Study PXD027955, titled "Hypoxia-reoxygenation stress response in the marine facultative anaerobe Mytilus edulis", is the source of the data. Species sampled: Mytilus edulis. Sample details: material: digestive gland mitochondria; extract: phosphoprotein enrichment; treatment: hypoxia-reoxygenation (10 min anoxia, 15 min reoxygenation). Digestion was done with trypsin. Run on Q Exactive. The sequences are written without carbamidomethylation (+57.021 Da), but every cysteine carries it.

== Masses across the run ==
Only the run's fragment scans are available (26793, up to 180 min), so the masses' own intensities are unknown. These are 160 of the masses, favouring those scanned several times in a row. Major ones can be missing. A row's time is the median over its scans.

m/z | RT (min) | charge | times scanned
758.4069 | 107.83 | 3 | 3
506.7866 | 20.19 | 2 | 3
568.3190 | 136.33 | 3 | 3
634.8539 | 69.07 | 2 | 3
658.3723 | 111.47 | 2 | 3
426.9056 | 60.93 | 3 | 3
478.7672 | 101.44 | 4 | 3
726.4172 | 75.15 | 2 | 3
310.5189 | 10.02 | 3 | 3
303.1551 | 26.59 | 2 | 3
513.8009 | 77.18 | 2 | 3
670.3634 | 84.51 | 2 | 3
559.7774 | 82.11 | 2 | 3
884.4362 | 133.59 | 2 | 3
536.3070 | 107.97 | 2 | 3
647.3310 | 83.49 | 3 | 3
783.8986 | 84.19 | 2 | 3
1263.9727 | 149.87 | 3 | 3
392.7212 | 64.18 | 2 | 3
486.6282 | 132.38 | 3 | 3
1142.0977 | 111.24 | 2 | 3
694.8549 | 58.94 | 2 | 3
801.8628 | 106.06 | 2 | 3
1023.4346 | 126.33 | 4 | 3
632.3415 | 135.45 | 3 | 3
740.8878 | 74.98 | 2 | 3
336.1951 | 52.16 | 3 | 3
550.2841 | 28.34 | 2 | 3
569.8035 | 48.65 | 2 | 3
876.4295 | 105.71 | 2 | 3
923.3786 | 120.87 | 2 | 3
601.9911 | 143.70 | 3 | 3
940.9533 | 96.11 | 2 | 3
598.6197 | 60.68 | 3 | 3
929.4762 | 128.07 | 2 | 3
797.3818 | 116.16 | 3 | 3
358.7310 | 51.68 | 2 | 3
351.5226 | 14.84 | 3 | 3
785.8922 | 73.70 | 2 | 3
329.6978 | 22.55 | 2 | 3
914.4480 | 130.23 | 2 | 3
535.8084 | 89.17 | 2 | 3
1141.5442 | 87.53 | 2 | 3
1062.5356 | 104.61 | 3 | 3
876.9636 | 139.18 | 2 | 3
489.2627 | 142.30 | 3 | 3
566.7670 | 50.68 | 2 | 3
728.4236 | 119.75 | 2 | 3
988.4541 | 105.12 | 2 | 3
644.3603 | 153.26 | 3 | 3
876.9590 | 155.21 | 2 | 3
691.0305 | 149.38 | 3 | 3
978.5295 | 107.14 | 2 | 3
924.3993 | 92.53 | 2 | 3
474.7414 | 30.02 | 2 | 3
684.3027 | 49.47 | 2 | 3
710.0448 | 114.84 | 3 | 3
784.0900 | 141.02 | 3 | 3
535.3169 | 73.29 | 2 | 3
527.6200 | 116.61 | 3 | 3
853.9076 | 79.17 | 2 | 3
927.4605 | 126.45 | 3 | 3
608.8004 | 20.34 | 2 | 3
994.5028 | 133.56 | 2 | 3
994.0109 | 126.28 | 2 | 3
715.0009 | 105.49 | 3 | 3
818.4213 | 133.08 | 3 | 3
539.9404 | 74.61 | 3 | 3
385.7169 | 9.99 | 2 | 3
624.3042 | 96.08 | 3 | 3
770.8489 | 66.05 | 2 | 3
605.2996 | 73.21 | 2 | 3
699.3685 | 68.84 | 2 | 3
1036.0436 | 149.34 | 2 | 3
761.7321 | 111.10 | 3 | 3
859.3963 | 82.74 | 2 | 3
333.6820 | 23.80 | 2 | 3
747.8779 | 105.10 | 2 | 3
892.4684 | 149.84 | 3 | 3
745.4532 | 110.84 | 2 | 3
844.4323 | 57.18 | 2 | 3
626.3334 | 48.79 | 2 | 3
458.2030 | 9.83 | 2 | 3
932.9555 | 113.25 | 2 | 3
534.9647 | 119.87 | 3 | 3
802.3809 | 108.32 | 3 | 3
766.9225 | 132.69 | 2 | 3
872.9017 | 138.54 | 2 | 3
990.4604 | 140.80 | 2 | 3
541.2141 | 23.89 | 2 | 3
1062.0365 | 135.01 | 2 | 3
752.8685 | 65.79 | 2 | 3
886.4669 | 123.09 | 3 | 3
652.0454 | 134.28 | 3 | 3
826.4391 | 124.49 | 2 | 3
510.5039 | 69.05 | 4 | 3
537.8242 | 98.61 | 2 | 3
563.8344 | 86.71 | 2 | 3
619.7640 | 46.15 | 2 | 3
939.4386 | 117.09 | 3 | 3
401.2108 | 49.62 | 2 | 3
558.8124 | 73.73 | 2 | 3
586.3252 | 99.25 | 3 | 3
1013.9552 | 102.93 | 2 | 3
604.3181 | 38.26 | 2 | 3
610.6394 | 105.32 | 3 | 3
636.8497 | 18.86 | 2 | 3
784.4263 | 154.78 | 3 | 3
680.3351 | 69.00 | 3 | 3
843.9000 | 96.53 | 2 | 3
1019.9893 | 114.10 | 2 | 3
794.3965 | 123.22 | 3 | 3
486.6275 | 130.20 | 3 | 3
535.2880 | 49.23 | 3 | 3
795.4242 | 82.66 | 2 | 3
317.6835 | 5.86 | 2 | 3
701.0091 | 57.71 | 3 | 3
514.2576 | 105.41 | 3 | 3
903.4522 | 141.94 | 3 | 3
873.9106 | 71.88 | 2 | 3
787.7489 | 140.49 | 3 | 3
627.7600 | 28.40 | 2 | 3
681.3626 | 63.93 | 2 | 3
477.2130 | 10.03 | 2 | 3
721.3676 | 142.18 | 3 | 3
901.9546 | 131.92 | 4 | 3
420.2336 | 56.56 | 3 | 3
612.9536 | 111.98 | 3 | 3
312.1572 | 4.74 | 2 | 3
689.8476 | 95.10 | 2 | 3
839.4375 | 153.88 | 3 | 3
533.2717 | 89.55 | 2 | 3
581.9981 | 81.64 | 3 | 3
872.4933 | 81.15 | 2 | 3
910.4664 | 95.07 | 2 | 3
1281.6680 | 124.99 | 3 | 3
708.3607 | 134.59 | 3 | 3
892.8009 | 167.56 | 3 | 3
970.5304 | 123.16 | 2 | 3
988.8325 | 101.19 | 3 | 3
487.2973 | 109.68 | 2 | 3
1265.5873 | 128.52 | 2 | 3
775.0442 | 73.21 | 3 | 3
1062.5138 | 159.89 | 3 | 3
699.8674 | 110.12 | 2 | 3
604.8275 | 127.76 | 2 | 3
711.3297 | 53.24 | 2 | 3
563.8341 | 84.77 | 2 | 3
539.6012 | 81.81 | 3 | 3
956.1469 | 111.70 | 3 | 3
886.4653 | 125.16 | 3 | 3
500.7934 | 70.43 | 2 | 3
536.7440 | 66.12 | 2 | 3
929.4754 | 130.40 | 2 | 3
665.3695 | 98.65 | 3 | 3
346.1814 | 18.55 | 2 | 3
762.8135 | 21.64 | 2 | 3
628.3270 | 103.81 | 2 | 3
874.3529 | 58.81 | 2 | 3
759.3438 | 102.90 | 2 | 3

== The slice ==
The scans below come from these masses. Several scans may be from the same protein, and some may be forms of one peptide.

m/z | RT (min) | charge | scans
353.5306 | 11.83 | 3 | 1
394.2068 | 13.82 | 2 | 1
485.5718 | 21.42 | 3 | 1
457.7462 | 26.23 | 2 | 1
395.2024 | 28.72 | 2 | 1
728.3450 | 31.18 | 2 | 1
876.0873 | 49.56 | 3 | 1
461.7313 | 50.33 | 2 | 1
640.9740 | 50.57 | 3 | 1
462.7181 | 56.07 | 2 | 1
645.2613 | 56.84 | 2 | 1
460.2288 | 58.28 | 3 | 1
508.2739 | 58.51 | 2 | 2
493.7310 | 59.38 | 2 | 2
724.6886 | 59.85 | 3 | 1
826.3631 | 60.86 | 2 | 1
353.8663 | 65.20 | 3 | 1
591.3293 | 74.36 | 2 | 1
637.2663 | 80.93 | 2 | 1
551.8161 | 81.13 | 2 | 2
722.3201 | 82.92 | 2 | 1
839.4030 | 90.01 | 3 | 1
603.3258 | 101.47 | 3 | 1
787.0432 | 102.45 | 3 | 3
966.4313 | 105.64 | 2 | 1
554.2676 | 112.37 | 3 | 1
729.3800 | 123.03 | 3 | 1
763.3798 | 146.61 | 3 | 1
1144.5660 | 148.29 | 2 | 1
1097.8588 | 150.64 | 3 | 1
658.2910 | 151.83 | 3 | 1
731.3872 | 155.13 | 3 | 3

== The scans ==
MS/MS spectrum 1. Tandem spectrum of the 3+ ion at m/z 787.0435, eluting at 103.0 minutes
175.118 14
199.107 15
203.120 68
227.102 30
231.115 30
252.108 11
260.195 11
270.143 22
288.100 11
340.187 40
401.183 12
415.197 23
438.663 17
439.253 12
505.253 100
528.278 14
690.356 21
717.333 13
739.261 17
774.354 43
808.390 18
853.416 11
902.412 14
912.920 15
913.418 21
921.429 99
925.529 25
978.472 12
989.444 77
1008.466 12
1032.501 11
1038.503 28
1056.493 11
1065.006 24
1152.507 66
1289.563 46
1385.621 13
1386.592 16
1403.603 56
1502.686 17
Interpreted peaks: 175.118 y1; 199.107 int(PE-CO); 203.120 a2; 227.102 int(PE); 231.115 b2; 252.108 int(NH); 340.187 int(LPE); 439.253 int(PELV); 505.253 y4; 690.356 int(PELVNH); 717.333 y6; 774.354 y7; 808.390 y14++; 902.412 y8; 912.920 y16-NH3++; 913.418 y16-NH3++ iso1; 921.429 y16++; 989.444 y9; 1056.493 y19-NH3++; 1065.006 y19++; 1152.507 y10; 1289.563 y11; 1386.592 y12-NH3; 1403.603 y12; 1502.686 y13
Proposed peptide: VMSSLPELVNHYSQGPDGLCR
Probability: 99%
Source protein: Tyrosine-protein kinase (MEDL_6393, A0A8S3Q462)

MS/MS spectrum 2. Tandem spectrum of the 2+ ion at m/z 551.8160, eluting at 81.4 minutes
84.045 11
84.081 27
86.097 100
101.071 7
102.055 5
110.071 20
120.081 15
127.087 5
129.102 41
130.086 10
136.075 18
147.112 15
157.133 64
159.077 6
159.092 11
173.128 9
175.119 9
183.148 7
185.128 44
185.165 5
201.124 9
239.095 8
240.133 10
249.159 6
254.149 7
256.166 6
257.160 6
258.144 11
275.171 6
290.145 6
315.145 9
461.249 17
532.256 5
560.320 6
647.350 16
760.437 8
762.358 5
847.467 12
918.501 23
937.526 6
Interpreted peaks: 84.045 imm(Q-NH3); 84.081 imm(K-NH3); 86.097 imm(L/I); 101.071 imm(Q); 129.102 y1-H2O; 130.086 y1-NH3; 147.112 y1; 157.133 a2; 159.077 int(AS); 159.092 imm(W); 173.128 int(SL-CO); 185.128 b2; 201.124 int(SL); 256.166 b3; 257.160 y2-H2O; 258.144 y2-NH3; 275.171 y2; 315.145 int(WQ); 461.249 y3; 560.320 y4; 647.350 y5; 760.437 y6; 847.467 y7; 918.501 y8
Proposed peptide: ALASLSVWQK
Probability: 99%
Source protein: TraB domain-containing protein (MEDL_27325, A0A8S3RWN0)

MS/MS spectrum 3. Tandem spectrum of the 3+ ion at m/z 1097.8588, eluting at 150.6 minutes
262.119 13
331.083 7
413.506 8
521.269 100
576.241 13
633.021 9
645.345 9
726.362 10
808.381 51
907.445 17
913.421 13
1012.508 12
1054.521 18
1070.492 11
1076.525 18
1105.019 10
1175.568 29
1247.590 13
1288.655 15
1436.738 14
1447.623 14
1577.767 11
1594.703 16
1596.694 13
Interpreted peaks: 262.119 int(FN); 521.269 y4; 808.381 y7; 907.445 y8; 1012.508 b9; 1054.521 y9; 1175.568 b10; 1288.655 b11; 1447.623 y12; 1594.703 y13
Proposed peptide: VPANRPTFEYLFNFFDDYFVSAEPNYK as its M+1 isotope
Probability: 90%
Source protein: Tyrosine-protein kinase (MEDL_6393, A0A8S3Q462)

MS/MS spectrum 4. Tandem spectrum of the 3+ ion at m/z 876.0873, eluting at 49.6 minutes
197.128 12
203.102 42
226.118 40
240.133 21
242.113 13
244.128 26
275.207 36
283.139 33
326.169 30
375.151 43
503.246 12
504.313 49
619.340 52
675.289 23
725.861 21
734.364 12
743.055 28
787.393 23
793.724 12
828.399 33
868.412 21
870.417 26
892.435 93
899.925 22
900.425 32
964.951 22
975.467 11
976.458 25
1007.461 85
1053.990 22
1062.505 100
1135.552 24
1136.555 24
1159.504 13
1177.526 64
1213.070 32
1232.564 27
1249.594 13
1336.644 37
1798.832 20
Interpreted peaks: 197.128 int(PV); 203.102 b2; 242.113 b3-H2O; 244.128 int(DK); 275.207 y2; 326.169 int(PVE); 375.151 b4; 503.246 b5; 504.313 y4; 619.340 y5; 734.364 y6; 828.399 b8; 870.417 p-NH3+++; 892.435 y8; 899.925 y16++; 900.425 y16++ iso1; 975.467 b9; 1007.461 y9; 1053.990 y19-NH3++; 1062.505 b10; 1135.552 y10; 1136.555 y10 iso1; 1177.526 b11; 1232.564 y11-NH3; 1249.594 y11; 1336.644 y12; 1798.832 y16
Proposed peptide: TTGDKPVEFSDLSNKN[Deamidated]GTDDTQKK
Probability: 99%
Source protein: Tyrosine-protein kinase (MEDL_6393, A0A8S3Q462)

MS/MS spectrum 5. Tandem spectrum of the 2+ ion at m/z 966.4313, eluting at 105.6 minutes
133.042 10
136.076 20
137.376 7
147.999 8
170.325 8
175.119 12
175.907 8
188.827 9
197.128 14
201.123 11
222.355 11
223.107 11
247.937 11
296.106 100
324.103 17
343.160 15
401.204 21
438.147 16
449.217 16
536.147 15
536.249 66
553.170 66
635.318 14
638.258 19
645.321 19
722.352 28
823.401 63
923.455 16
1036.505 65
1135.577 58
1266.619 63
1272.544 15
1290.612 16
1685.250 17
Interpreted peaks: 133.042 a1; 136.076 imm(Y); 201.123 int(VT); 296.106 a2; 324.103 b2; 343.160 int(NDL); 438.147 b3; 449.217 y4; 536.147 b4-NH3; 536.249 y5; 553.170 b4; 635.318 y6; 722.352 y7; 823.401 y8; 1036.505 y10; 1135.577 y11; 1266.619 y12
Proposed peptide: CYNDLMVNVTSVSNMGK
Probability: 90%
Source protein: protein-tyrosine-phosphatase (MEDL_67683, A0A8S3VEM1)

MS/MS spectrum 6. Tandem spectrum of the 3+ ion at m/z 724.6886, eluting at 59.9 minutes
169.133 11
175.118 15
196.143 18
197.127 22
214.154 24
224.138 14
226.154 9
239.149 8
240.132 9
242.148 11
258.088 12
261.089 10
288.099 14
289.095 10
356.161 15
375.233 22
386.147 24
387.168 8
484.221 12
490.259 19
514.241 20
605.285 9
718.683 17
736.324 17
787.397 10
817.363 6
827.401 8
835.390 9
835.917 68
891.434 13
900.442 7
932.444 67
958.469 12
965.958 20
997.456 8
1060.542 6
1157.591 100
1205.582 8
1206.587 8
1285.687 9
Interpreted peaks: 169.133 int(PV-CO); 175.118 y1; 197.127 int(PV); 214.154 a2; 224.138 b2-H2O; 226.154 int(KP); 242.148 b2; 258.088 int(PC); 261.089 int(ME); 289.095 int(CQ); 356.161 b3-NH3; 375.233 y3; 386.147 int(PCQ); 484.221 b4-H2O; 490.259 y4; 514.241 int(PCQK); 605.285 y5; 718.683 p-H2O+++; 736.324 y6; 787.397 y13++; 827.401 y14-NH3++; 835.390 y7; 835.917 y14++; 891.434 y15-H2O++; 900.442 y15++; 932.444 y8; 965.958 y16++; 997.456 b8-H2O; 1060.542 y9; 1157.591 y10; 1285.687 y11
Proposed peptide: QLMEPCQKPKPVMDDLSR
Probability: 99%
Source protein: Tyrosine-protein kinase (MEDL_6393, A0A8S3Q462)

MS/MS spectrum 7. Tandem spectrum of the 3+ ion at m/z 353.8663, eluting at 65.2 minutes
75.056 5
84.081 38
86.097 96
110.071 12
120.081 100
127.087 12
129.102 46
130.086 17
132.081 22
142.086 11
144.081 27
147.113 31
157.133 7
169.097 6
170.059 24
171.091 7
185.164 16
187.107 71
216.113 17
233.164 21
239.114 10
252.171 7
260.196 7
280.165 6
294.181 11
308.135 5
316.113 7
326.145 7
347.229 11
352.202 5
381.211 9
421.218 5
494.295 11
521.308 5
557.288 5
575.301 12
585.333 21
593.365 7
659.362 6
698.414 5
Interpreted peaks: 84.081 imm(K-NH3); 86.097 imm(L/I); 110.071 imm(H); 120.081 imm(F); 129.102 y1-H2O; 130.086 y1-NH3; 147.113 y1; 187.107 a2; 239.114 int(TH); 260.196 y2; 308.135 int(THS-H2O); 326.145 int(THS); 347.229 y3; 585.333 y5; 698.414 y6
Proposed peptide: DVFLTHSLK
Probability: 99%
Source protein: TraB domain-containing protein (MEDL_27325, A0A8S3RWN0)

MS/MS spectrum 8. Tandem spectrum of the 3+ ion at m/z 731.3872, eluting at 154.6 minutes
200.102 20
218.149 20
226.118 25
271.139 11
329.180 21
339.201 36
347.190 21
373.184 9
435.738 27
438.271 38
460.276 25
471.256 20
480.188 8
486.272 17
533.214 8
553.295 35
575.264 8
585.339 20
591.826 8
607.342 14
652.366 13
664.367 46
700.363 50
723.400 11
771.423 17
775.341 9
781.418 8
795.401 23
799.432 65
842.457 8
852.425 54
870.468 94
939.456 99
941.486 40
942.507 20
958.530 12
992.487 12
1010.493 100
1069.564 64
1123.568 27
Interpreted peaks: 200.102 int(AQ); 218.149 y2; 226.118 int(PQ); 271.139 int(AAQ); 329.180 y3-H2O; 339.201 int(PQL); 347.190 y3; 373.184 b3; 438.271 int(PQLV); 460.276 y4; 486.272 b4; 553.295 int(PQLVD); 585.339 b5; 607.342 y5; 652.366 int(PQLVDV); 664.367 y6; 700.363 b6; 781.418 b7-H2O; 795.401 y7; 799.432 b7; 852.425 y8; 870.468 b8; 939.456 y9; 992.487 y10-H2O; 1010.493 y10; 1069.564 b10; 1123.568 y11
Proposed peptide: FPQLVDVAAQIASGMGFLEAK
Probability: 99%
Source protein: Tyrosine-protein kinase (MEDL_6393, A0A8S3Q462)

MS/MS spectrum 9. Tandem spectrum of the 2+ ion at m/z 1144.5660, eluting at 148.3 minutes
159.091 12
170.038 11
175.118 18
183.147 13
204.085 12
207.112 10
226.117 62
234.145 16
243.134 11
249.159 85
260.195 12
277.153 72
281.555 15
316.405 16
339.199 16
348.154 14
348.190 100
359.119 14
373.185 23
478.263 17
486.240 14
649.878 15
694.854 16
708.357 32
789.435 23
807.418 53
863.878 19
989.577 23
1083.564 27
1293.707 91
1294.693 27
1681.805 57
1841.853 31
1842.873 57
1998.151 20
Interpreted peaks: 234.145 y2; 243.134 int(EL); 249.159 a2; 277.153 b2; 348.154 y3-NH3; 348.190 b3; 478.263 y4; 708.357 y6; 807.418 y7; 1083.564 y9; 1293.707 y11; 1681.805 b15; 1841.853 y16
Proposed peptide: LYAVCSDGEPIYIVTELMSK
Probability: 99%
Source protein: Tyrosine-protein kinase (MEDL_6393, A0A8S3Q462)

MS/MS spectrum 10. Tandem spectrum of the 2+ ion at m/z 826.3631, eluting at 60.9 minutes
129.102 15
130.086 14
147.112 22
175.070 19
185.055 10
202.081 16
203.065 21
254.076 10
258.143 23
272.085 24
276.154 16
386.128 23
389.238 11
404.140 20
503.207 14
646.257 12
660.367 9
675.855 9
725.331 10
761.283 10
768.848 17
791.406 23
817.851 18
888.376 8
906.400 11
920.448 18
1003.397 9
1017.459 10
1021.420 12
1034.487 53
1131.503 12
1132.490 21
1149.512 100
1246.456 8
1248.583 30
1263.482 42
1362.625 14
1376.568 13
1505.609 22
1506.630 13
Interpreted peaks: 129.102 y1-H2O; 130.086 y1-NH3; 147.112 y1; 175.070 a2; 185.055 b2-H2O; 202.081 int(SN); 203.065 b2; 258.143 y2-H2O; 272.085 b3-H2O; 276.154 y2; 386.128 b4-H2O; 389.238 y3; 404.140 b4; 503.207 b5; 660.367 y5; 725.331 y12++; 768.848 y13++; 791.406 y6; 817.851 p-NH3++; 920.448 y7; 1017.459 y8-NH3; 1034.487 y8; 1131.503 y9-H2O; 1132.490 y9-NH3; 1149.512 y9; 1246.456 b11-NH3; 1248.583 y10; 1263.482 b11; 1362.625 y11; 1376.568 b12; 1505.609 b13
Proposed peptide: DSSNVDNEMRDIEK
Probability: 99%
Source protein: SLC2A13 (MEDL_59130, A0A8S3UT14)

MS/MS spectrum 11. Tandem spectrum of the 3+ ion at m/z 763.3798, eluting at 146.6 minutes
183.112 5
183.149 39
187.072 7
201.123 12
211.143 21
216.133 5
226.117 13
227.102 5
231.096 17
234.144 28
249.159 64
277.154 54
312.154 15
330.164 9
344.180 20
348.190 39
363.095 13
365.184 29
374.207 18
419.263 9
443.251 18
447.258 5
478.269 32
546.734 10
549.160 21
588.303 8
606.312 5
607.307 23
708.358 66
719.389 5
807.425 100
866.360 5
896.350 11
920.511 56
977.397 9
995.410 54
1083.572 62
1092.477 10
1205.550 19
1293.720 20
Same neutral mass as scan 9, in a different charge state, but 2 min earlier. Recurring here: scan 9's b2, b3, y2, y4, y6, y7 and y9.
Interpreted peaks: 183.112 int(VT-H2O); 183.149 int(PI-CO); 187.072 int(GE); 201.123 int(VT); 211.143 int(PI); 216.133 y2-H2O; 227.102 int(EP); 231.096 int(TE); 234.144 y2; 249.159 a2; 277.154 b2; 312.154 int(VTE-H2O); 330.164 int(VTE); 344.180 int(TEL); 348.190 b3; 363.095 int(CSD); 365.184 y3; 374.207 int(PIY); 419.263 a4; 443.251 int(IVTE); 447.258 b4; 478.269 y4; 607.307 y5; 708.358 y6; 807.425 y7; 866.360 b8; 920.511 y8; 977.397 b9-H2O; 995.410 b9; 1083.572 y9; 1205.550 b11
Proposed peptide: LYAVCSDGEPIYIVTELMSK
Probability: 99%
Source protein: Tyrosine-protein kinase (MEDL_6393, A0A8S3Q462)

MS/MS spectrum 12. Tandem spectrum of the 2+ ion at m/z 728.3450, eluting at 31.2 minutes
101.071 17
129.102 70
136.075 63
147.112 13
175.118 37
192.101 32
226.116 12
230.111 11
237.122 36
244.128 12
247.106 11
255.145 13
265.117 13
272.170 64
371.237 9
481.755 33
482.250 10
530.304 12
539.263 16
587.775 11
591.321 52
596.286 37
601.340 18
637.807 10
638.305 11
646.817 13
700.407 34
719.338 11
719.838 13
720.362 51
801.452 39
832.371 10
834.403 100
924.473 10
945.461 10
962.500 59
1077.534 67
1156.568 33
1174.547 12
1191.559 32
Interpreted peaks: 136.075 imm(Y); 175.118 y1; 237.122 a2; 244.128 int(N[Deamidated]K); 247.106 b2-H2O; 255.145 y2-NH3; 265.117 b2; 272.170 y2; 371.237 y3; 481.755 y8++; 539.263 y9++; 587.775 y10-NH3++; 591.321 y5; 596.286 y10++; 637.807 y11-H2O++; 638.305 y11-NH3++; 646.817 y11++; 719.338 p-H2O++; 719.838 p-NH3++; 720.362 y6; 834.403 y7; 945.461 y8-NH3; 962.500 y8; 1077.534 y9; 1174.547 y10-NH3; 1191.559 y10
Proposed peptide: YTNN[Deamidated]KNEGYVPR
Probability: 99%
Source protein: Tyrosine-protein kinase (MEDL_6393, A0A8S3Q462)

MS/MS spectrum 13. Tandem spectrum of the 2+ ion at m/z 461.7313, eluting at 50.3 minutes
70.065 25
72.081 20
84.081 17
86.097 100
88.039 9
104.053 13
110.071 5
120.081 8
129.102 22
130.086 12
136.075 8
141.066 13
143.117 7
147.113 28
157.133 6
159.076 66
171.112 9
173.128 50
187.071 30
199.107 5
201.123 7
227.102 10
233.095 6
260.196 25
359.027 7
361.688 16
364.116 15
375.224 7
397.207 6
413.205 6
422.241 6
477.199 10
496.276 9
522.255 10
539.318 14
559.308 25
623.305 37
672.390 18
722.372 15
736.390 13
Interpreted peaks: 84.081 imm(K-NH3); 86.097 imm(L/I); 88.039 a1; 104.053 imm(M); 129.102 y1-H2O; 130.086 y1-NH3; 147.113 y1; 159.076 a2; 187.071 b2; 260.196 y2; 364.116 int(TM[Oxidation]D); 375.224 y3; 477.199 int(LTM[Oxidation]D); 522.255 y4; 559.308 y5-CH4SO; 623.305 y5; 672.390 y6-CH4SO; 736.390 y6
Proposed peptide: DALTM[Oxidation]DIK
Probability: 99%
Source protein: Tyrosine-protein kinase (MEDL_6393, A0A8S3Q462)

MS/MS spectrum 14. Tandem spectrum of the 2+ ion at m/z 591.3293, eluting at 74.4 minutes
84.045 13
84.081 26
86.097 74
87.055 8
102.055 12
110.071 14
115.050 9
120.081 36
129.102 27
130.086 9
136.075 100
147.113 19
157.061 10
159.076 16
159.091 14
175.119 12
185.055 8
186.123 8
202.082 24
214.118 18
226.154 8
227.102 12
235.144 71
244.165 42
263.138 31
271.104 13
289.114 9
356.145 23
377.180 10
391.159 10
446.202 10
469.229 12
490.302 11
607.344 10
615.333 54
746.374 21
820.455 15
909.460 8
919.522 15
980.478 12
Interpreted peaks: 84.081 imm(K-NH3); 86.097 imm(L/I); 87.055 imm(N); 129.102 y1-H2O; 130.086 y1-NH3; 136.075 imm(Y); 147.113 y1; 186.123 int(VN-CO); 214.118 int(VN); 226.154 y2-H2O; 235.144 a2; 244.165 y2; 263.138 b2; 377.180 int(YVN); 607.344 y5; 820.455 y7; 919.522 y8
Proposed peptide: VYVNVYSIPK
Probability: 99%
Source protein: Uncharacterized protein (MEDL_63737, A0A8S3VEF7)

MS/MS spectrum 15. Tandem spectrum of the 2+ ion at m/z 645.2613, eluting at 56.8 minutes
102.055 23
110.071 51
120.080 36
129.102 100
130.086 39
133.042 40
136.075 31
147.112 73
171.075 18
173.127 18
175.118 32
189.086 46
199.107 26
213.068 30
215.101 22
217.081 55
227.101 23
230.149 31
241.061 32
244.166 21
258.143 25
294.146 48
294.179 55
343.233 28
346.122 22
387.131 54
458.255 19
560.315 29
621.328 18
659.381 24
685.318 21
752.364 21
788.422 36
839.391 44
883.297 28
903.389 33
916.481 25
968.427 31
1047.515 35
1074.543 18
Interpreted peaks: 102.055 imm(E); 129.102 y1-H2O; 130.086 y1-NH3; 133.042 a1; 136.075 imm(Y); 147.112 y1; 230.149 y2-CH4SO; 294.146 y2; 343.233 y3-CH4SO; 387.131 b3; 458.255 y4-CH4SO; 685.318 y5; 752.364 y6-CH4SO; 839.391 y7-CH4SO; 883.297 b7; 903.389 y7; 968.427 y8-CH4SO
Proposed peptide: CPESMYDIM[Oxidation]K
Probability: 98%
Source protein: Tyrosine-protein kinase (MEDL_6393, A0A8S3Q462)

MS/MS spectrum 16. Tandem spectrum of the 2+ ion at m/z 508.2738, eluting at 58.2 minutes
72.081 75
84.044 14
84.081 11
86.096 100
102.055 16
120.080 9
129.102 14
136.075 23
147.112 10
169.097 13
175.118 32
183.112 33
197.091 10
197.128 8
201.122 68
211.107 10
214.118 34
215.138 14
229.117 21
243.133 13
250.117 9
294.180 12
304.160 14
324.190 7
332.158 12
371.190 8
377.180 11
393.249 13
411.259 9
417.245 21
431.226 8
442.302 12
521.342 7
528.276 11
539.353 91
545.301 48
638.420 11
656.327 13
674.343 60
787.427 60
Interpreted peaks: 72.081 imm(V); 84.044 imm(E-H2O); 86.096 imm(L/I); 102.055 a1; 175.118 y1; 201.122 a2; 211.107 b2-H2O; 215.138 int(LE-CO); 229.117 b2; 243.133 int(LE); 304.160 y2; 324.190 b3-H2O; 371.190 int(LEQ); 417.245 y3; 528.276 y4-NH3; 545.301 y4; 656.327 y5-H2O; 674.343 y5; 787.427 y6
Proposed peptide: EVLEQIER
Probability: 99%
Source protein: Tyrosine-protein kinase (MEDL_6393, A0A8S3Q462)

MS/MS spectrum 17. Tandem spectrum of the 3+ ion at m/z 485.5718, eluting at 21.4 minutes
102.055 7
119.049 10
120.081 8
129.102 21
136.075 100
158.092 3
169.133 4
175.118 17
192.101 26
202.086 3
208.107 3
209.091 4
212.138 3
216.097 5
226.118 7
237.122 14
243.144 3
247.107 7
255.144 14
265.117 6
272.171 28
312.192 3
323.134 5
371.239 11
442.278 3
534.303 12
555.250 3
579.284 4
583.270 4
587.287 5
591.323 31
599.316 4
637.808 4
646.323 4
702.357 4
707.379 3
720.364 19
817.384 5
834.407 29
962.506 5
Against scan 12, this peptide measures about 0.98 Da lighter. The peaks in common include that scan's b2, y1, y2, y3, y5, y6, y7 and y8. Moved by the same mass, divided by the ion's charge: scan 12's y11++ to 646.323.
Interpreted peaks: 102.055 imm(E); 136.075 imm(Y); 158.092 y1-NH3; 175.118 y1; 216.097 int(TN); 237.122 a2; 243.144 int(NK); 247.107 b2-H2O; 255.144 y2-NH3; 265.117 b2; 272.171 y2; 371.239 y3; 534.303 y4; 583.270 b10-H2O++; 587.287 y10-NH3++; 591.323 y5; 637.808 y11-NH3++; 646.323 y11++; 702.357 y6-H2O; 720.364 y6; 817.384 y7-NH3; 834.407 y7; 962.506 y8
Proposed peptide: YTNNKNEGYVPR
Probability: 99%
Source protein: Tyrosine-protein kinase (MEDL_6393, A0A8S3Q462)

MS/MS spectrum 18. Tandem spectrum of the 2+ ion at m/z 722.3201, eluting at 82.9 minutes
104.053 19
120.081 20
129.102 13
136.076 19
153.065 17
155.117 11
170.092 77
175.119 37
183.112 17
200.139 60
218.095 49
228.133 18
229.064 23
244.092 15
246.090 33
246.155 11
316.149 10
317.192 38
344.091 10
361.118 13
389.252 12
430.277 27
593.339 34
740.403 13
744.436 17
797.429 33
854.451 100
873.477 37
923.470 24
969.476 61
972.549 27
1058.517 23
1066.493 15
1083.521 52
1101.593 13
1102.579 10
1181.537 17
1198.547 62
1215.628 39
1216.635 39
Interpreted peaks: 104.053 imm(M); 120.081 imm(F); 136.076 imm(Y); 175.119 y1; 218.095 a2; 229.064 b2-NH3; 246.090 b2; 246.155 y2; 317.192 y3; 344.091 b3-NH3; 361.118 b3; 430.277 y4; 593.339 y5; 740.403 y6; 797.429 y7; 854.451 y8; 969.476 y9; 1066.493 y10-NH3; 1083.521 y10; 1198.547 y11
Proposed peptide: NMDNN[Deamidated]GGFYIAAR
Probability: 99%
Source protein: Tyrosine-protein kinase (MEDL_6393, A0A8S3Q462)

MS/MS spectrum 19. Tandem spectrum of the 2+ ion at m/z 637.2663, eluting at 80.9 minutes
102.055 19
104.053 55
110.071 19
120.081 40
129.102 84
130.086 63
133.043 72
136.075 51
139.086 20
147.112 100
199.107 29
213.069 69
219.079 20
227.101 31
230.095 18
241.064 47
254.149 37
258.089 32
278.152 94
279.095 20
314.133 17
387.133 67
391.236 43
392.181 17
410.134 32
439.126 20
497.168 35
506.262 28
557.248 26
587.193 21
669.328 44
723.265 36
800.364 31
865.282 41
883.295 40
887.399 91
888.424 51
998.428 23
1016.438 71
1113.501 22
Relative to scan 15, the neutral mass is about 15.99 Da lighter. Shared peaks include that scan's b3, b7 and y1. Moved by the same mass: scan 15's y2 to 278.152, y5 to 669.328, y7 to 887.399.
Interpreted peaks: 102.055 imm(E); 104.053 imm(M); 129.102 y1-H2O; 130.086 y1-NH3; 133.043 a1; 136.075 imm(Y); 147.112 y1; 199.107 int(PE-CO); 219.079 int(SM); 227.101 int(PE); 230.095 a2; 258.089 b2; 278.152 y2; 279.095 int(YD); 314.133 int(PES); 387.133 b3; 391.236 y3; 392.181 int(YDI); 410.134 int(MYD); 497.168 int(SMYD); 506.262 y4; 557.248 y9++; 587.193 b5-H2O; 669.328 y5; 723.265 int(PESMYD); 800.364 y6; 865.282 b7-H2O; 883.295 b7; 887.399 y7; 998.428 y8-H2O; 1016.438 y8; 1113.501 y9
Proposed peptide: CPESMYDIMK
Probability: 99%
Source protein: Tyrosine-protein kinase (MEDL_6393, A0A8S3Q462)

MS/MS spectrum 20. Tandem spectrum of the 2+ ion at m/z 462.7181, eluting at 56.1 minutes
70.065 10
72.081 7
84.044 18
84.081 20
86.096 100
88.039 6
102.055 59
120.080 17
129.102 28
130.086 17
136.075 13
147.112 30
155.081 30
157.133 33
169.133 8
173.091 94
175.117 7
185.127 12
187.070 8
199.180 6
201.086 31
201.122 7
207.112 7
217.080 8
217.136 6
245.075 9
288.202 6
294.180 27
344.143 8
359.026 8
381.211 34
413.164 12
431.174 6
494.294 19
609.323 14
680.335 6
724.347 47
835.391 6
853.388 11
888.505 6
Interpreted peaks: 84.044 imm(E-H2O); 84.081 imm(K-NH3); 86.096 imm(L/I); 88.039 imm(D); 102.055 imm(E); 120.080 imm(F); 129.102 y1-H2O; 130.086 y1-NH3; 147.112 y1; 173.091 a2; 201.086 b2; 201.122 int(LS); 217.080 int(ED-CO); 245.075 int(ED); 294.180 y2; 344.143 int(DDL); 381.211 y3; 431.174 int(DDLS); 494.294 y4; 609.323 y5; 724.347 y6; 853.388 y7
Proposed peptide: AEDDLSFK
Probability: 99%
Source protein: Tyrosine-protein kinase (MEDL_6393, A0A8S3Q462)

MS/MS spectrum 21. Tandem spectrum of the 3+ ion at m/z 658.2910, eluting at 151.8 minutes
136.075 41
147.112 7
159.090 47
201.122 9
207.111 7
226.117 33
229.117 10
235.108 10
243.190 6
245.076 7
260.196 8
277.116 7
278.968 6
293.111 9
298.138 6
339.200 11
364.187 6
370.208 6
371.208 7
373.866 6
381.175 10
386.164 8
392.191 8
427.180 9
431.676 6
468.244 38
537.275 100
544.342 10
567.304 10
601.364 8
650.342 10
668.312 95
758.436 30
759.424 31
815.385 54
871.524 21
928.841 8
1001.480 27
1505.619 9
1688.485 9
Interpreted peaks: 136.075 imm(Y); 159.090 imm(W); 201.122 int(SL); 207.111 int(YA-CO); 235.108 int(YA); 245.076 b2; 293.111 int(YE); 364.187 int(SLY); 392.191 y3-NH3; 427.180 b4-H2O; 537.275 y5; 668.312 y6; 815.385 y7
Proposed peptide: EDSLYAYEWFMGAFSR as its M+1 isotope
Probability: 90%
Source protein: Tyrosine-protein kinase (MEDL_6393, A0A8S3Q462)

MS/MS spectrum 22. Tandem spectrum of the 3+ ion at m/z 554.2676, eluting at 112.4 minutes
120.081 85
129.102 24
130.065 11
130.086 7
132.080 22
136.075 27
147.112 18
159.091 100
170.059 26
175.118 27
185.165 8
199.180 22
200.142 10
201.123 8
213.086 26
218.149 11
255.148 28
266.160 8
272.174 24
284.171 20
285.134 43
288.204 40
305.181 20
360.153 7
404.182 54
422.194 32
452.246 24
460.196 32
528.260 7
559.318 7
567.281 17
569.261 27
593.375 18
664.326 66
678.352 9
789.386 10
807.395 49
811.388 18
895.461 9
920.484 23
Interpreted peaks: 120.081 imm(F); 129.102 y1-H2O; 130.086 y1-NH3; 147.112 y1; 159.091 imm(W); 201.123 y2-NH3; 213.086 int(PD); 218.149 y2; 285.134 b2; 305.181 y3; 360.153 int(PDF); 404.182 b3-H2O; 422.194 b3; 452.246 y4; 567.281 y5; 569.261 b4; 664.326 y6; 811.388 b6
Proposed peptide: HFHFLEWPDFSAK
Probability: 99%
Source protein: protein-tyrosine-phosphatase (MEDL_67683, A0A8S3VEM1)

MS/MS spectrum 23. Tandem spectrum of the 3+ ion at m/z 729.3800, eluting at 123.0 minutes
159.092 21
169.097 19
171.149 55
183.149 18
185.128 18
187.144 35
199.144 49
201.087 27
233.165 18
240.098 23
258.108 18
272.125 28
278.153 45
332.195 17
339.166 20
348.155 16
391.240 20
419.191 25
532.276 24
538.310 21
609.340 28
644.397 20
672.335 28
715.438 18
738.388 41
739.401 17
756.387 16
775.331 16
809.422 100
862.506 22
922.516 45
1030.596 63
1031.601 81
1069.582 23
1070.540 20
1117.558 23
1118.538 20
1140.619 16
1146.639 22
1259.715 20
Interpreted peaks: 187.144 a2; 272.125 int(AEA); 278.153 y2; 348.155 int(EAF); 391.240 y3; 419.191 int(AEAF); 538.310 y4; 609.340 y5; 738.388 y6; 809.422 y7; 922.516 y8; 1069.582 y9; 1117.558 b11; 1140.619 y10
Proposed peptide: TLKPGTMSTEAFLAEAFIMK
Probability: 90%
Source protein: Tyrosine-protein kinase (MEDL_6393, A0A8S3Q462)
Probable second peptide in the scan: VVLDPAFAGLDIVK (2+, m/z 728.92): 199.144 b2; 644.397 y6; 715.438 y7; 862.506 y8; 1030.596 y10

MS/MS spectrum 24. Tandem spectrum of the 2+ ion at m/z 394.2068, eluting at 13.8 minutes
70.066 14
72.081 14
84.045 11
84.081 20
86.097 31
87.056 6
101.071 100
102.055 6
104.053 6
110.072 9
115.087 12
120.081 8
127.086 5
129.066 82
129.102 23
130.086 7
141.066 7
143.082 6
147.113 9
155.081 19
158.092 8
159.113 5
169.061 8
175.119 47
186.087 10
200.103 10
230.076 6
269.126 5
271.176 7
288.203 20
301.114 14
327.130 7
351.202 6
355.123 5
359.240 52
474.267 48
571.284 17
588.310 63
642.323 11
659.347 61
Interpreted peaks: 86.097 imm(L/I); 87.056 imm(N); 101.071 a2; 115.087 int(AA-CO); 129.066 b2; 143.082 int(AA); 158.092 y1-NH3; 175.119 y1; 186.087 int(AN); 200.103 b3; 230.076 int(ND); 271.176 y2-NH3; 288.203 y2; 301.114 int(AND); 359.240 y3; 474.267 y4; 571.284 y5-NH3; 588.310 y5; 642.323 y6-NH3; 659.347 y6
Proposed peptide: GAANDAIR
Probability: 99%
Source protein: Receptor expression-enhancing protein (MEDL_48386, A0A8S3TWG9)

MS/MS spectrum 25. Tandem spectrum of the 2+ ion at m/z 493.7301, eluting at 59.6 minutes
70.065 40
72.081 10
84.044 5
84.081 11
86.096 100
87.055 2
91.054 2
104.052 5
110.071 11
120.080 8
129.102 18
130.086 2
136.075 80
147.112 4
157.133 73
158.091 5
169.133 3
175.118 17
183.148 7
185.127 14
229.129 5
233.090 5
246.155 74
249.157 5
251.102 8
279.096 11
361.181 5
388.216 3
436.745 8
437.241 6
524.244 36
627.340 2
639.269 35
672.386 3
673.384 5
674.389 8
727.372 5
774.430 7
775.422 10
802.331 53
Interpreted peaks: 86.096 imm(L/I); 136.075 imm(Y); 157.133 a2; 158.091 y1-NH3; 175.118 y1; 185.127 b2; 229.129 y2-NH3; 246.155 y2; 251.102 int(YD-CO); 279.096 int(YD); 361.181 y3; 524.244 y4; 639.269 y5; 802.331 y6
Proposed peptide: ALYDYDAR
Probability: 99%
Source protein: Tyrosine-protein kinase (MEDL_6393, A0A8S3Q462)

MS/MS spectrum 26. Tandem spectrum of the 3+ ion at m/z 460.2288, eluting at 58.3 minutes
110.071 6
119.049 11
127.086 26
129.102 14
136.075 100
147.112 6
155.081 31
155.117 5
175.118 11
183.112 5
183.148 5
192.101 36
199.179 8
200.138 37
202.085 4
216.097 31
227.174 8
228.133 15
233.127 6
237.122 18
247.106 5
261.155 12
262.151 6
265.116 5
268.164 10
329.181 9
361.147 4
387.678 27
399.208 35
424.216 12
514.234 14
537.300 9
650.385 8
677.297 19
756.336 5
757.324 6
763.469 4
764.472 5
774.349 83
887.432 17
Interpreted peaks: 110.071 imm(H); 136.075 imm(Y); 175.118 y1; 199.179 int(IL-CO); 200.138 int(NI-CO); 216.097 int(TN); 227.174 int(IL); 228.133 int(NI); 237.122 a2; 247.106 b2-H2O; 262.151 y2; 265.116 b2; 329.181 int(TNI); 361.147 b3-H2O; 387.678 y6++; 399.208 y3; 514.234 y4; 677.297 y5; 756.336 y6-H2O; 757.324 y6-NH3; 774.349 y6; 887.432 y7
Proposed peptide: YTNILPYDHSR
Probability: 99%
Source protein: protein-tyrosine-phosphatase (MEDL_67683, A0A8S3VEM1)
Probable second peptide in the scan: GPLIIYNK (2+, m/z 459.28): 147.112 y1; 155.081 b2; 261.155 y2; 268.164 b3; 424.216 y3; 537.300 y4; 650.385 y5; 763.469 y6

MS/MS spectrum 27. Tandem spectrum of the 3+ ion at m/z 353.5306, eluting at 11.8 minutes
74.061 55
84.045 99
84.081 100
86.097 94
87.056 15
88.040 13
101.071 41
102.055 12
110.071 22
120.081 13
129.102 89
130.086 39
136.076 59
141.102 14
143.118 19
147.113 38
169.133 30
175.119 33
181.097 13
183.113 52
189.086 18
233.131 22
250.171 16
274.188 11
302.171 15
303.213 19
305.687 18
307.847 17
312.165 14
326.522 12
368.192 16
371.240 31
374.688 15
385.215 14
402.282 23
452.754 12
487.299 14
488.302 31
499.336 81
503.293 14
Interpreted peaks: 74.061 y1++; 84.045 imm(Q-NH3); 84.081 imm(K-NH3); 86.097 imm(L/I); 87.056 imm(N); 101.071 imm(Q); 129.102 y1-H2O; 130.086 y1-NH3; 147.113 y1; 233.131 a2; 250.171 y4++; 303.213 y2; 305.687 y5-NH3++; 368.192 b4-CH4SO; 402.282 y3; 499.336 y4
Proposed peptide: M[Oxidation]LGNQPVRK
Probability: 98%
Source protein: SLC2A13 (MEDL_59130, A0A8S3UT14)

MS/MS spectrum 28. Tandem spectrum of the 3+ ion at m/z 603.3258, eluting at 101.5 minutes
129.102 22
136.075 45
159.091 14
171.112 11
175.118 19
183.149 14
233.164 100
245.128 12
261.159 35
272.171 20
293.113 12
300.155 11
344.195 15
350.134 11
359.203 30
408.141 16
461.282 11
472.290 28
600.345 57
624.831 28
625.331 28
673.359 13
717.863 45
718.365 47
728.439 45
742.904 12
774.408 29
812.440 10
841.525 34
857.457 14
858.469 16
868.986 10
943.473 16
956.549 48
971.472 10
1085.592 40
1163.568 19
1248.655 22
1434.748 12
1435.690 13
Interpreted peaks: 136.075 imm(Y); 171.112 int(IG); 175.118 y1; 233.164 a2; 261.159 b2; 272.171 y2; 293.113 int(EY); 300.155 int(IGE); 350.134 int(GEY); 359.203 y3; 408.141 int(YED); 472.290 y4; 600.345 y5; 624.831 y10++; 625.331 y10++ iso1; 717.863 y12++; 718.365 y12++ iso1; 728.439 y6; 774.408 y13++; 841.525 y7; 956.549 y8; 1085.592 y9; 1248.655 y10
Proposed peptide: LFIGEYEDLKQLSPR
Probability: 99%
Source protein: protein-tyrosine-phosphatase (MEDL_67683, A0A8S3VEM1)

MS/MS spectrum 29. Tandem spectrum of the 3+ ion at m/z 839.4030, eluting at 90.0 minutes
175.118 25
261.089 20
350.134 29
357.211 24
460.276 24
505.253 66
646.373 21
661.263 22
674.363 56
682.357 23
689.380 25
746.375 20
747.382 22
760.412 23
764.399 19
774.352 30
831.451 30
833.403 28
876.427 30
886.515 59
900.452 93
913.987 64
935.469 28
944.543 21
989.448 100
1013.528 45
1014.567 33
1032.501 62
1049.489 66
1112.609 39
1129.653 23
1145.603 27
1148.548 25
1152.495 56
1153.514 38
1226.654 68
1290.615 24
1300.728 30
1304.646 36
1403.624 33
Interpreted peaks: 175.118 y1; 505.253 y4; 674.363 b6; 682.357 b12++; 774.352 y7; 833.403 p-NH3+++; 900.452 b8; 989.448 y9; 1013.528 b9; 1112.609 b10; 1152.495 y10; 1226.654 b11; 1403.624 y12
Proposed peptide: RVMSSLPELVNHYSQGPDGLCR as its M+1 isotope
Probability: 90%
Source protein: Tyrosine-protein kinase (MEDL_6393, A0A8S3Q462)

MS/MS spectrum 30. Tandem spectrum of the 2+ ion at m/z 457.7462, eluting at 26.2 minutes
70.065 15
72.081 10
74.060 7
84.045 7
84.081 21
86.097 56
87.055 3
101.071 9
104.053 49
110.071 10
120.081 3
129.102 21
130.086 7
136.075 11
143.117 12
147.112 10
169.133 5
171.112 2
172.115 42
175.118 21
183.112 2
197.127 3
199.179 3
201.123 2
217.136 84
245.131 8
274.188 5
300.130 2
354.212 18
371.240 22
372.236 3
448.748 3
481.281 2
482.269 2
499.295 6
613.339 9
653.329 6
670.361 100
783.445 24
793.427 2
Interpreted peaks: 70.065 imm(P); 72.081 imm(V); 84.045 imm(Q-NH3); 86.097 imm(L/I); 87.055 imm(N); 101.071 imm(Q); 104.053 imm(M); 143.117 int(LG-CO); 169.133 int(PV-CO); 171.112 int(LG); 175.118 y1; 197.127 int(PV); 217.136 a2; 245.131 b2; 274.188 y2; 300.130 int(GNQ); 354.212 y3-NH3; 371.240 y3; 482.269 y4-NH3; 499.295 y4; 613.339 y5; 653.329 y6-NH3; 670.361 y6; 783.445 y7
Proposed peptide: MLGNQPVR
Probability: 99%
Source protein: SLC2A13 (MEDL_59130, A0A8S3UT14)

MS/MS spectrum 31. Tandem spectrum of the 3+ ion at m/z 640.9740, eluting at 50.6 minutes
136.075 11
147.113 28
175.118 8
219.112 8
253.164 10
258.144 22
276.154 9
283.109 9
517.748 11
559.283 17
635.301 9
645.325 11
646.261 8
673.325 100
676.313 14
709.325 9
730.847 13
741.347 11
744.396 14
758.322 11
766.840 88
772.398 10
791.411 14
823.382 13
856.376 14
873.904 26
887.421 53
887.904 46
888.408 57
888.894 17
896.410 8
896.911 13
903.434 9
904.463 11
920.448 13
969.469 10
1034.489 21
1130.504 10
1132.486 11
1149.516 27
Relative to scan 10, this peptide measures about 269.19 Da heavier. Recurring here: that scan's y1, y2, y6, y7, y8 and y9. Moved by the same mass: that scan's b4 to 673.325 (b6 here), b5 to 772.398 (b7 here).
Interpreted peaks: 147.113 y1; 253.164 b2-NH3; 258.144 y2-H2O; 276.154 y2; 517.748 y8++; 559.283 b5; 635.301 p-NH3+++; 673.325 b6; 709.325 b12++; 744.396 a7; 758.322 b13-NH3++; 766.840 b13++; 772.398 b7; 791.411 y6; 823.382 b14++; 887.421 b8; 887.904 b15++; 888.408 b15++ iso1; 920.448 y7; 1034.489 y8; 1130.504 b10; 1132.486 y9-NH3; 1149.516 y9
Proposed peptide: LRDSSNVDNEMRDIEK
Probability: 99%
Source protein: SLC2A13 (MEDL_59130, A0A8S3UT14)

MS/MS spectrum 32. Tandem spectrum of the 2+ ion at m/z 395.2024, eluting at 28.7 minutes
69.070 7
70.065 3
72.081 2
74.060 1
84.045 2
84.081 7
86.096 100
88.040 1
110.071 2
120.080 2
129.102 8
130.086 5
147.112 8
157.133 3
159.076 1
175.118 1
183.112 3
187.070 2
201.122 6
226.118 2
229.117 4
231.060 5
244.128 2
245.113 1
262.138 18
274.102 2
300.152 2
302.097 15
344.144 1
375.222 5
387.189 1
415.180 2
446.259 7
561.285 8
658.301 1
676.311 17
Interpreted peaks: 84.081 imm(K-NH3); 86.096 imm(L/I); 88.040 imm(D); 129.102 y1-H2O; 130.086 y1-NH3; 147.112 y1; 159.076 int(DA-CO); 187.070 int(DA); 201.122 a2; 229.117 b2; 231.060 int(DD); 244.128 y2-H2O; 245.113 y2-NH3; 262.138 y2; 300.152 int(DAI); 302.097 int(DDA); 344.144 b3; 375.222 y3; 415.180 b4; 446.259 y4; 561.285 y5; 658.301 y6-H2O; 676.311 y6
Proposed peptide: IDDAIDK
Probability: 99%
Source protein: Receptor expression-enhancing protein (MEDL_48386, A0A8S3TWG9)

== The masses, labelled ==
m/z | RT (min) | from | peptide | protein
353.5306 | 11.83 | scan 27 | M[Oxidation]LGNQPVRK | SLC2A13 (A0A8S3UT14)
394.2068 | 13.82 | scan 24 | GAANDAIR | Receptor expression-enhancing protein (A0A8S3TWG9)
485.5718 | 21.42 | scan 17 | YTNNKNEGYVPR | Tyrosine-protein kinase (A0A8S3Q462)
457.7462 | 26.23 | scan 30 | MLGNQPVR | SLC2A13 (A0A8S3UT14)
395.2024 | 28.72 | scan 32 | IDDAIDK | Receptor expression-enhancing protein (A0A8S3TWG9)
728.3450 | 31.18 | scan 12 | YTNN[Deamidated]KNEGYVPR | Tyrosine-protein kinase (A0A8S3Q462)
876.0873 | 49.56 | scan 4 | TTGDKPVEFSDLSNKN[Deamidated]GTDDTQKK | Tyrosine-protein kinase (A0A8S3Q462)
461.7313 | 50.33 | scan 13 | DALTM[Oxidation]DIK | Tyrosine-protein kinase (A0A8S3Q462)
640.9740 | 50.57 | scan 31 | LRDSSNVDNEMRDIEK | SLC2A13 (A0A8S3UT14)
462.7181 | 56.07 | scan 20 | AEDDLSFK | Tyrosine-protein kinase (A0A8S3Q462)
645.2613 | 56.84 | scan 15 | CPESMYDIM[Oxidation]K | Tyrosine-protein kinase (A0A8S3Q462)
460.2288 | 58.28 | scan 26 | YTNILPYDHSR | protein-tyrosine-phosphatase (A0A8S3VEM1)
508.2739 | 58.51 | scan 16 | EVLEQIER | Tyrosine-protein kinase (A0A8S3Q462)
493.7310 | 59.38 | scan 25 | ALYDYDAR | Tyrosine-protein kinase (A0A8S3Q462)
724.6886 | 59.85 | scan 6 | QLMEPCQKPKPVMDDLSR | Tyrosine-protein kinase (A0A8S3Q462)
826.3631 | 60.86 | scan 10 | DSSNVDNEMRDIEK | SLC2A13 (A0A8S3UT14)
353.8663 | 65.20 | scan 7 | DVFLTHSLK | TraB domain-containing protein (A0A8S3RWN0)
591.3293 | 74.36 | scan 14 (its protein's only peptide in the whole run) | VYVNVYSIPK | Uncharacterized protein (A0A8S3VEF7) (rests on one peptide)
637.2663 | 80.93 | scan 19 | CPESMYDIMK | Tyrosine-protein kinase (A0A8S3Q462)
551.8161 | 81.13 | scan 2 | ALASLSVWQK | TraB domain-containing protein (A0A8S3RWN0)
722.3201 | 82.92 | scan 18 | NMDNN[Deamidated]GGFYIAAR | Tyrosine-protein kinase (A0A8S3Q462)
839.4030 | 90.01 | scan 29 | RVMSSLPELVNHYSQGPDGLCR as its M+1 isotope | Tyrosine-protein kinase (A0A8S3Q462)
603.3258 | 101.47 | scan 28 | LFIGEYEDLKQLSPR | protein-tyrosine-phosphatase (A0A8S3VEM1)
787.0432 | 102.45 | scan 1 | VMSSLPELVNHYSQGPDGLCR | Tyrosine-protein kinase (A0A8S3Q462)
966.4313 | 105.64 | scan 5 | CYNDLMVNVTSVSNMGK | protein-tyrosine-phosphatase (A0A8S3VEM1)
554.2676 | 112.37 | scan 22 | HFHFLEWPDFSAK | protein-tyrosine-phosphatase (A0A8S3VEM1)
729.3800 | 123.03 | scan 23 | TLKPGTMSTEAFLAEAFIMK | Tyrosine-protein kinase (A0A8S3Q462)
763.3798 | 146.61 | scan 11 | LYAVCSDGEPIYIVTELMSK | Tyrosine-protein kinase (A0A8S3Q462)
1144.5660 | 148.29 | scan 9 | LYAVCSDGEPIYIVTELMSK | Tyrosine-protein kinase (A0A8S3Q462)
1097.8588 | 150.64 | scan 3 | VPANRPTFEYLFNFFDDYFVSAEPNYK as its M+1 isotope | Tyrosine-protein kinase (A0A8S3Q462)
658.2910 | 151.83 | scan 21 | EDSLYAYEWFMGAFSR as its M+1 isotope | Tyrosine-protein kinase (A0A8S3Q462)
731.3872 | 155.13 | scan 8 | FPQLVDVAAQIASGMGFLEAK | Tyrosine-protein kinase (A0A8S3Q462)

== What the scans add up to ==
- Scans 1, 3, 4, 6, 8, 9, 11, 12, 13, 15, 16, 17, 18, 19, 20, 21, 23, 25 and 29: 16 peptides of Tyrosine-protein kinase (MEDL_6393, A0A8S3Q462). These scans cover residues 8-31, 70-85, 110-121, 127-142, 193-245, 256-263, 287-306, 316-335, 352-372, 462-469, 479-488 and 494-520 of its 525 residues.
- Scans 2 and 7: 2 peptides of TraB domain-containing protein (MEDL_27325, A0A8S3RWN0). These scans cover residues 203-212 and 263-271 of its 363 residues.
- Scans 5, 22, 26 and 28: 4 peptides of protein-tyrosine-phosphatase (MEDL_67683, A0A8S3VEM1). These scans cover residues 835-849, 866-876, 959-975 and 994-1006 of its 1117 residues.
- Scans 10, 27, 30 and 31: 4 peptides of SLC2A13 (MEDL_59130, A0A8S3UT14). These scans cover residues 225-240 and 260-268 of its 351 residues.
- Scans 24 and 32: 2 peptides of Receptor expression-enhancing protein (MEDL_48386, A0A8S3TWG9). These scans cover residues 159-165 and 183-190 of its 200 residues.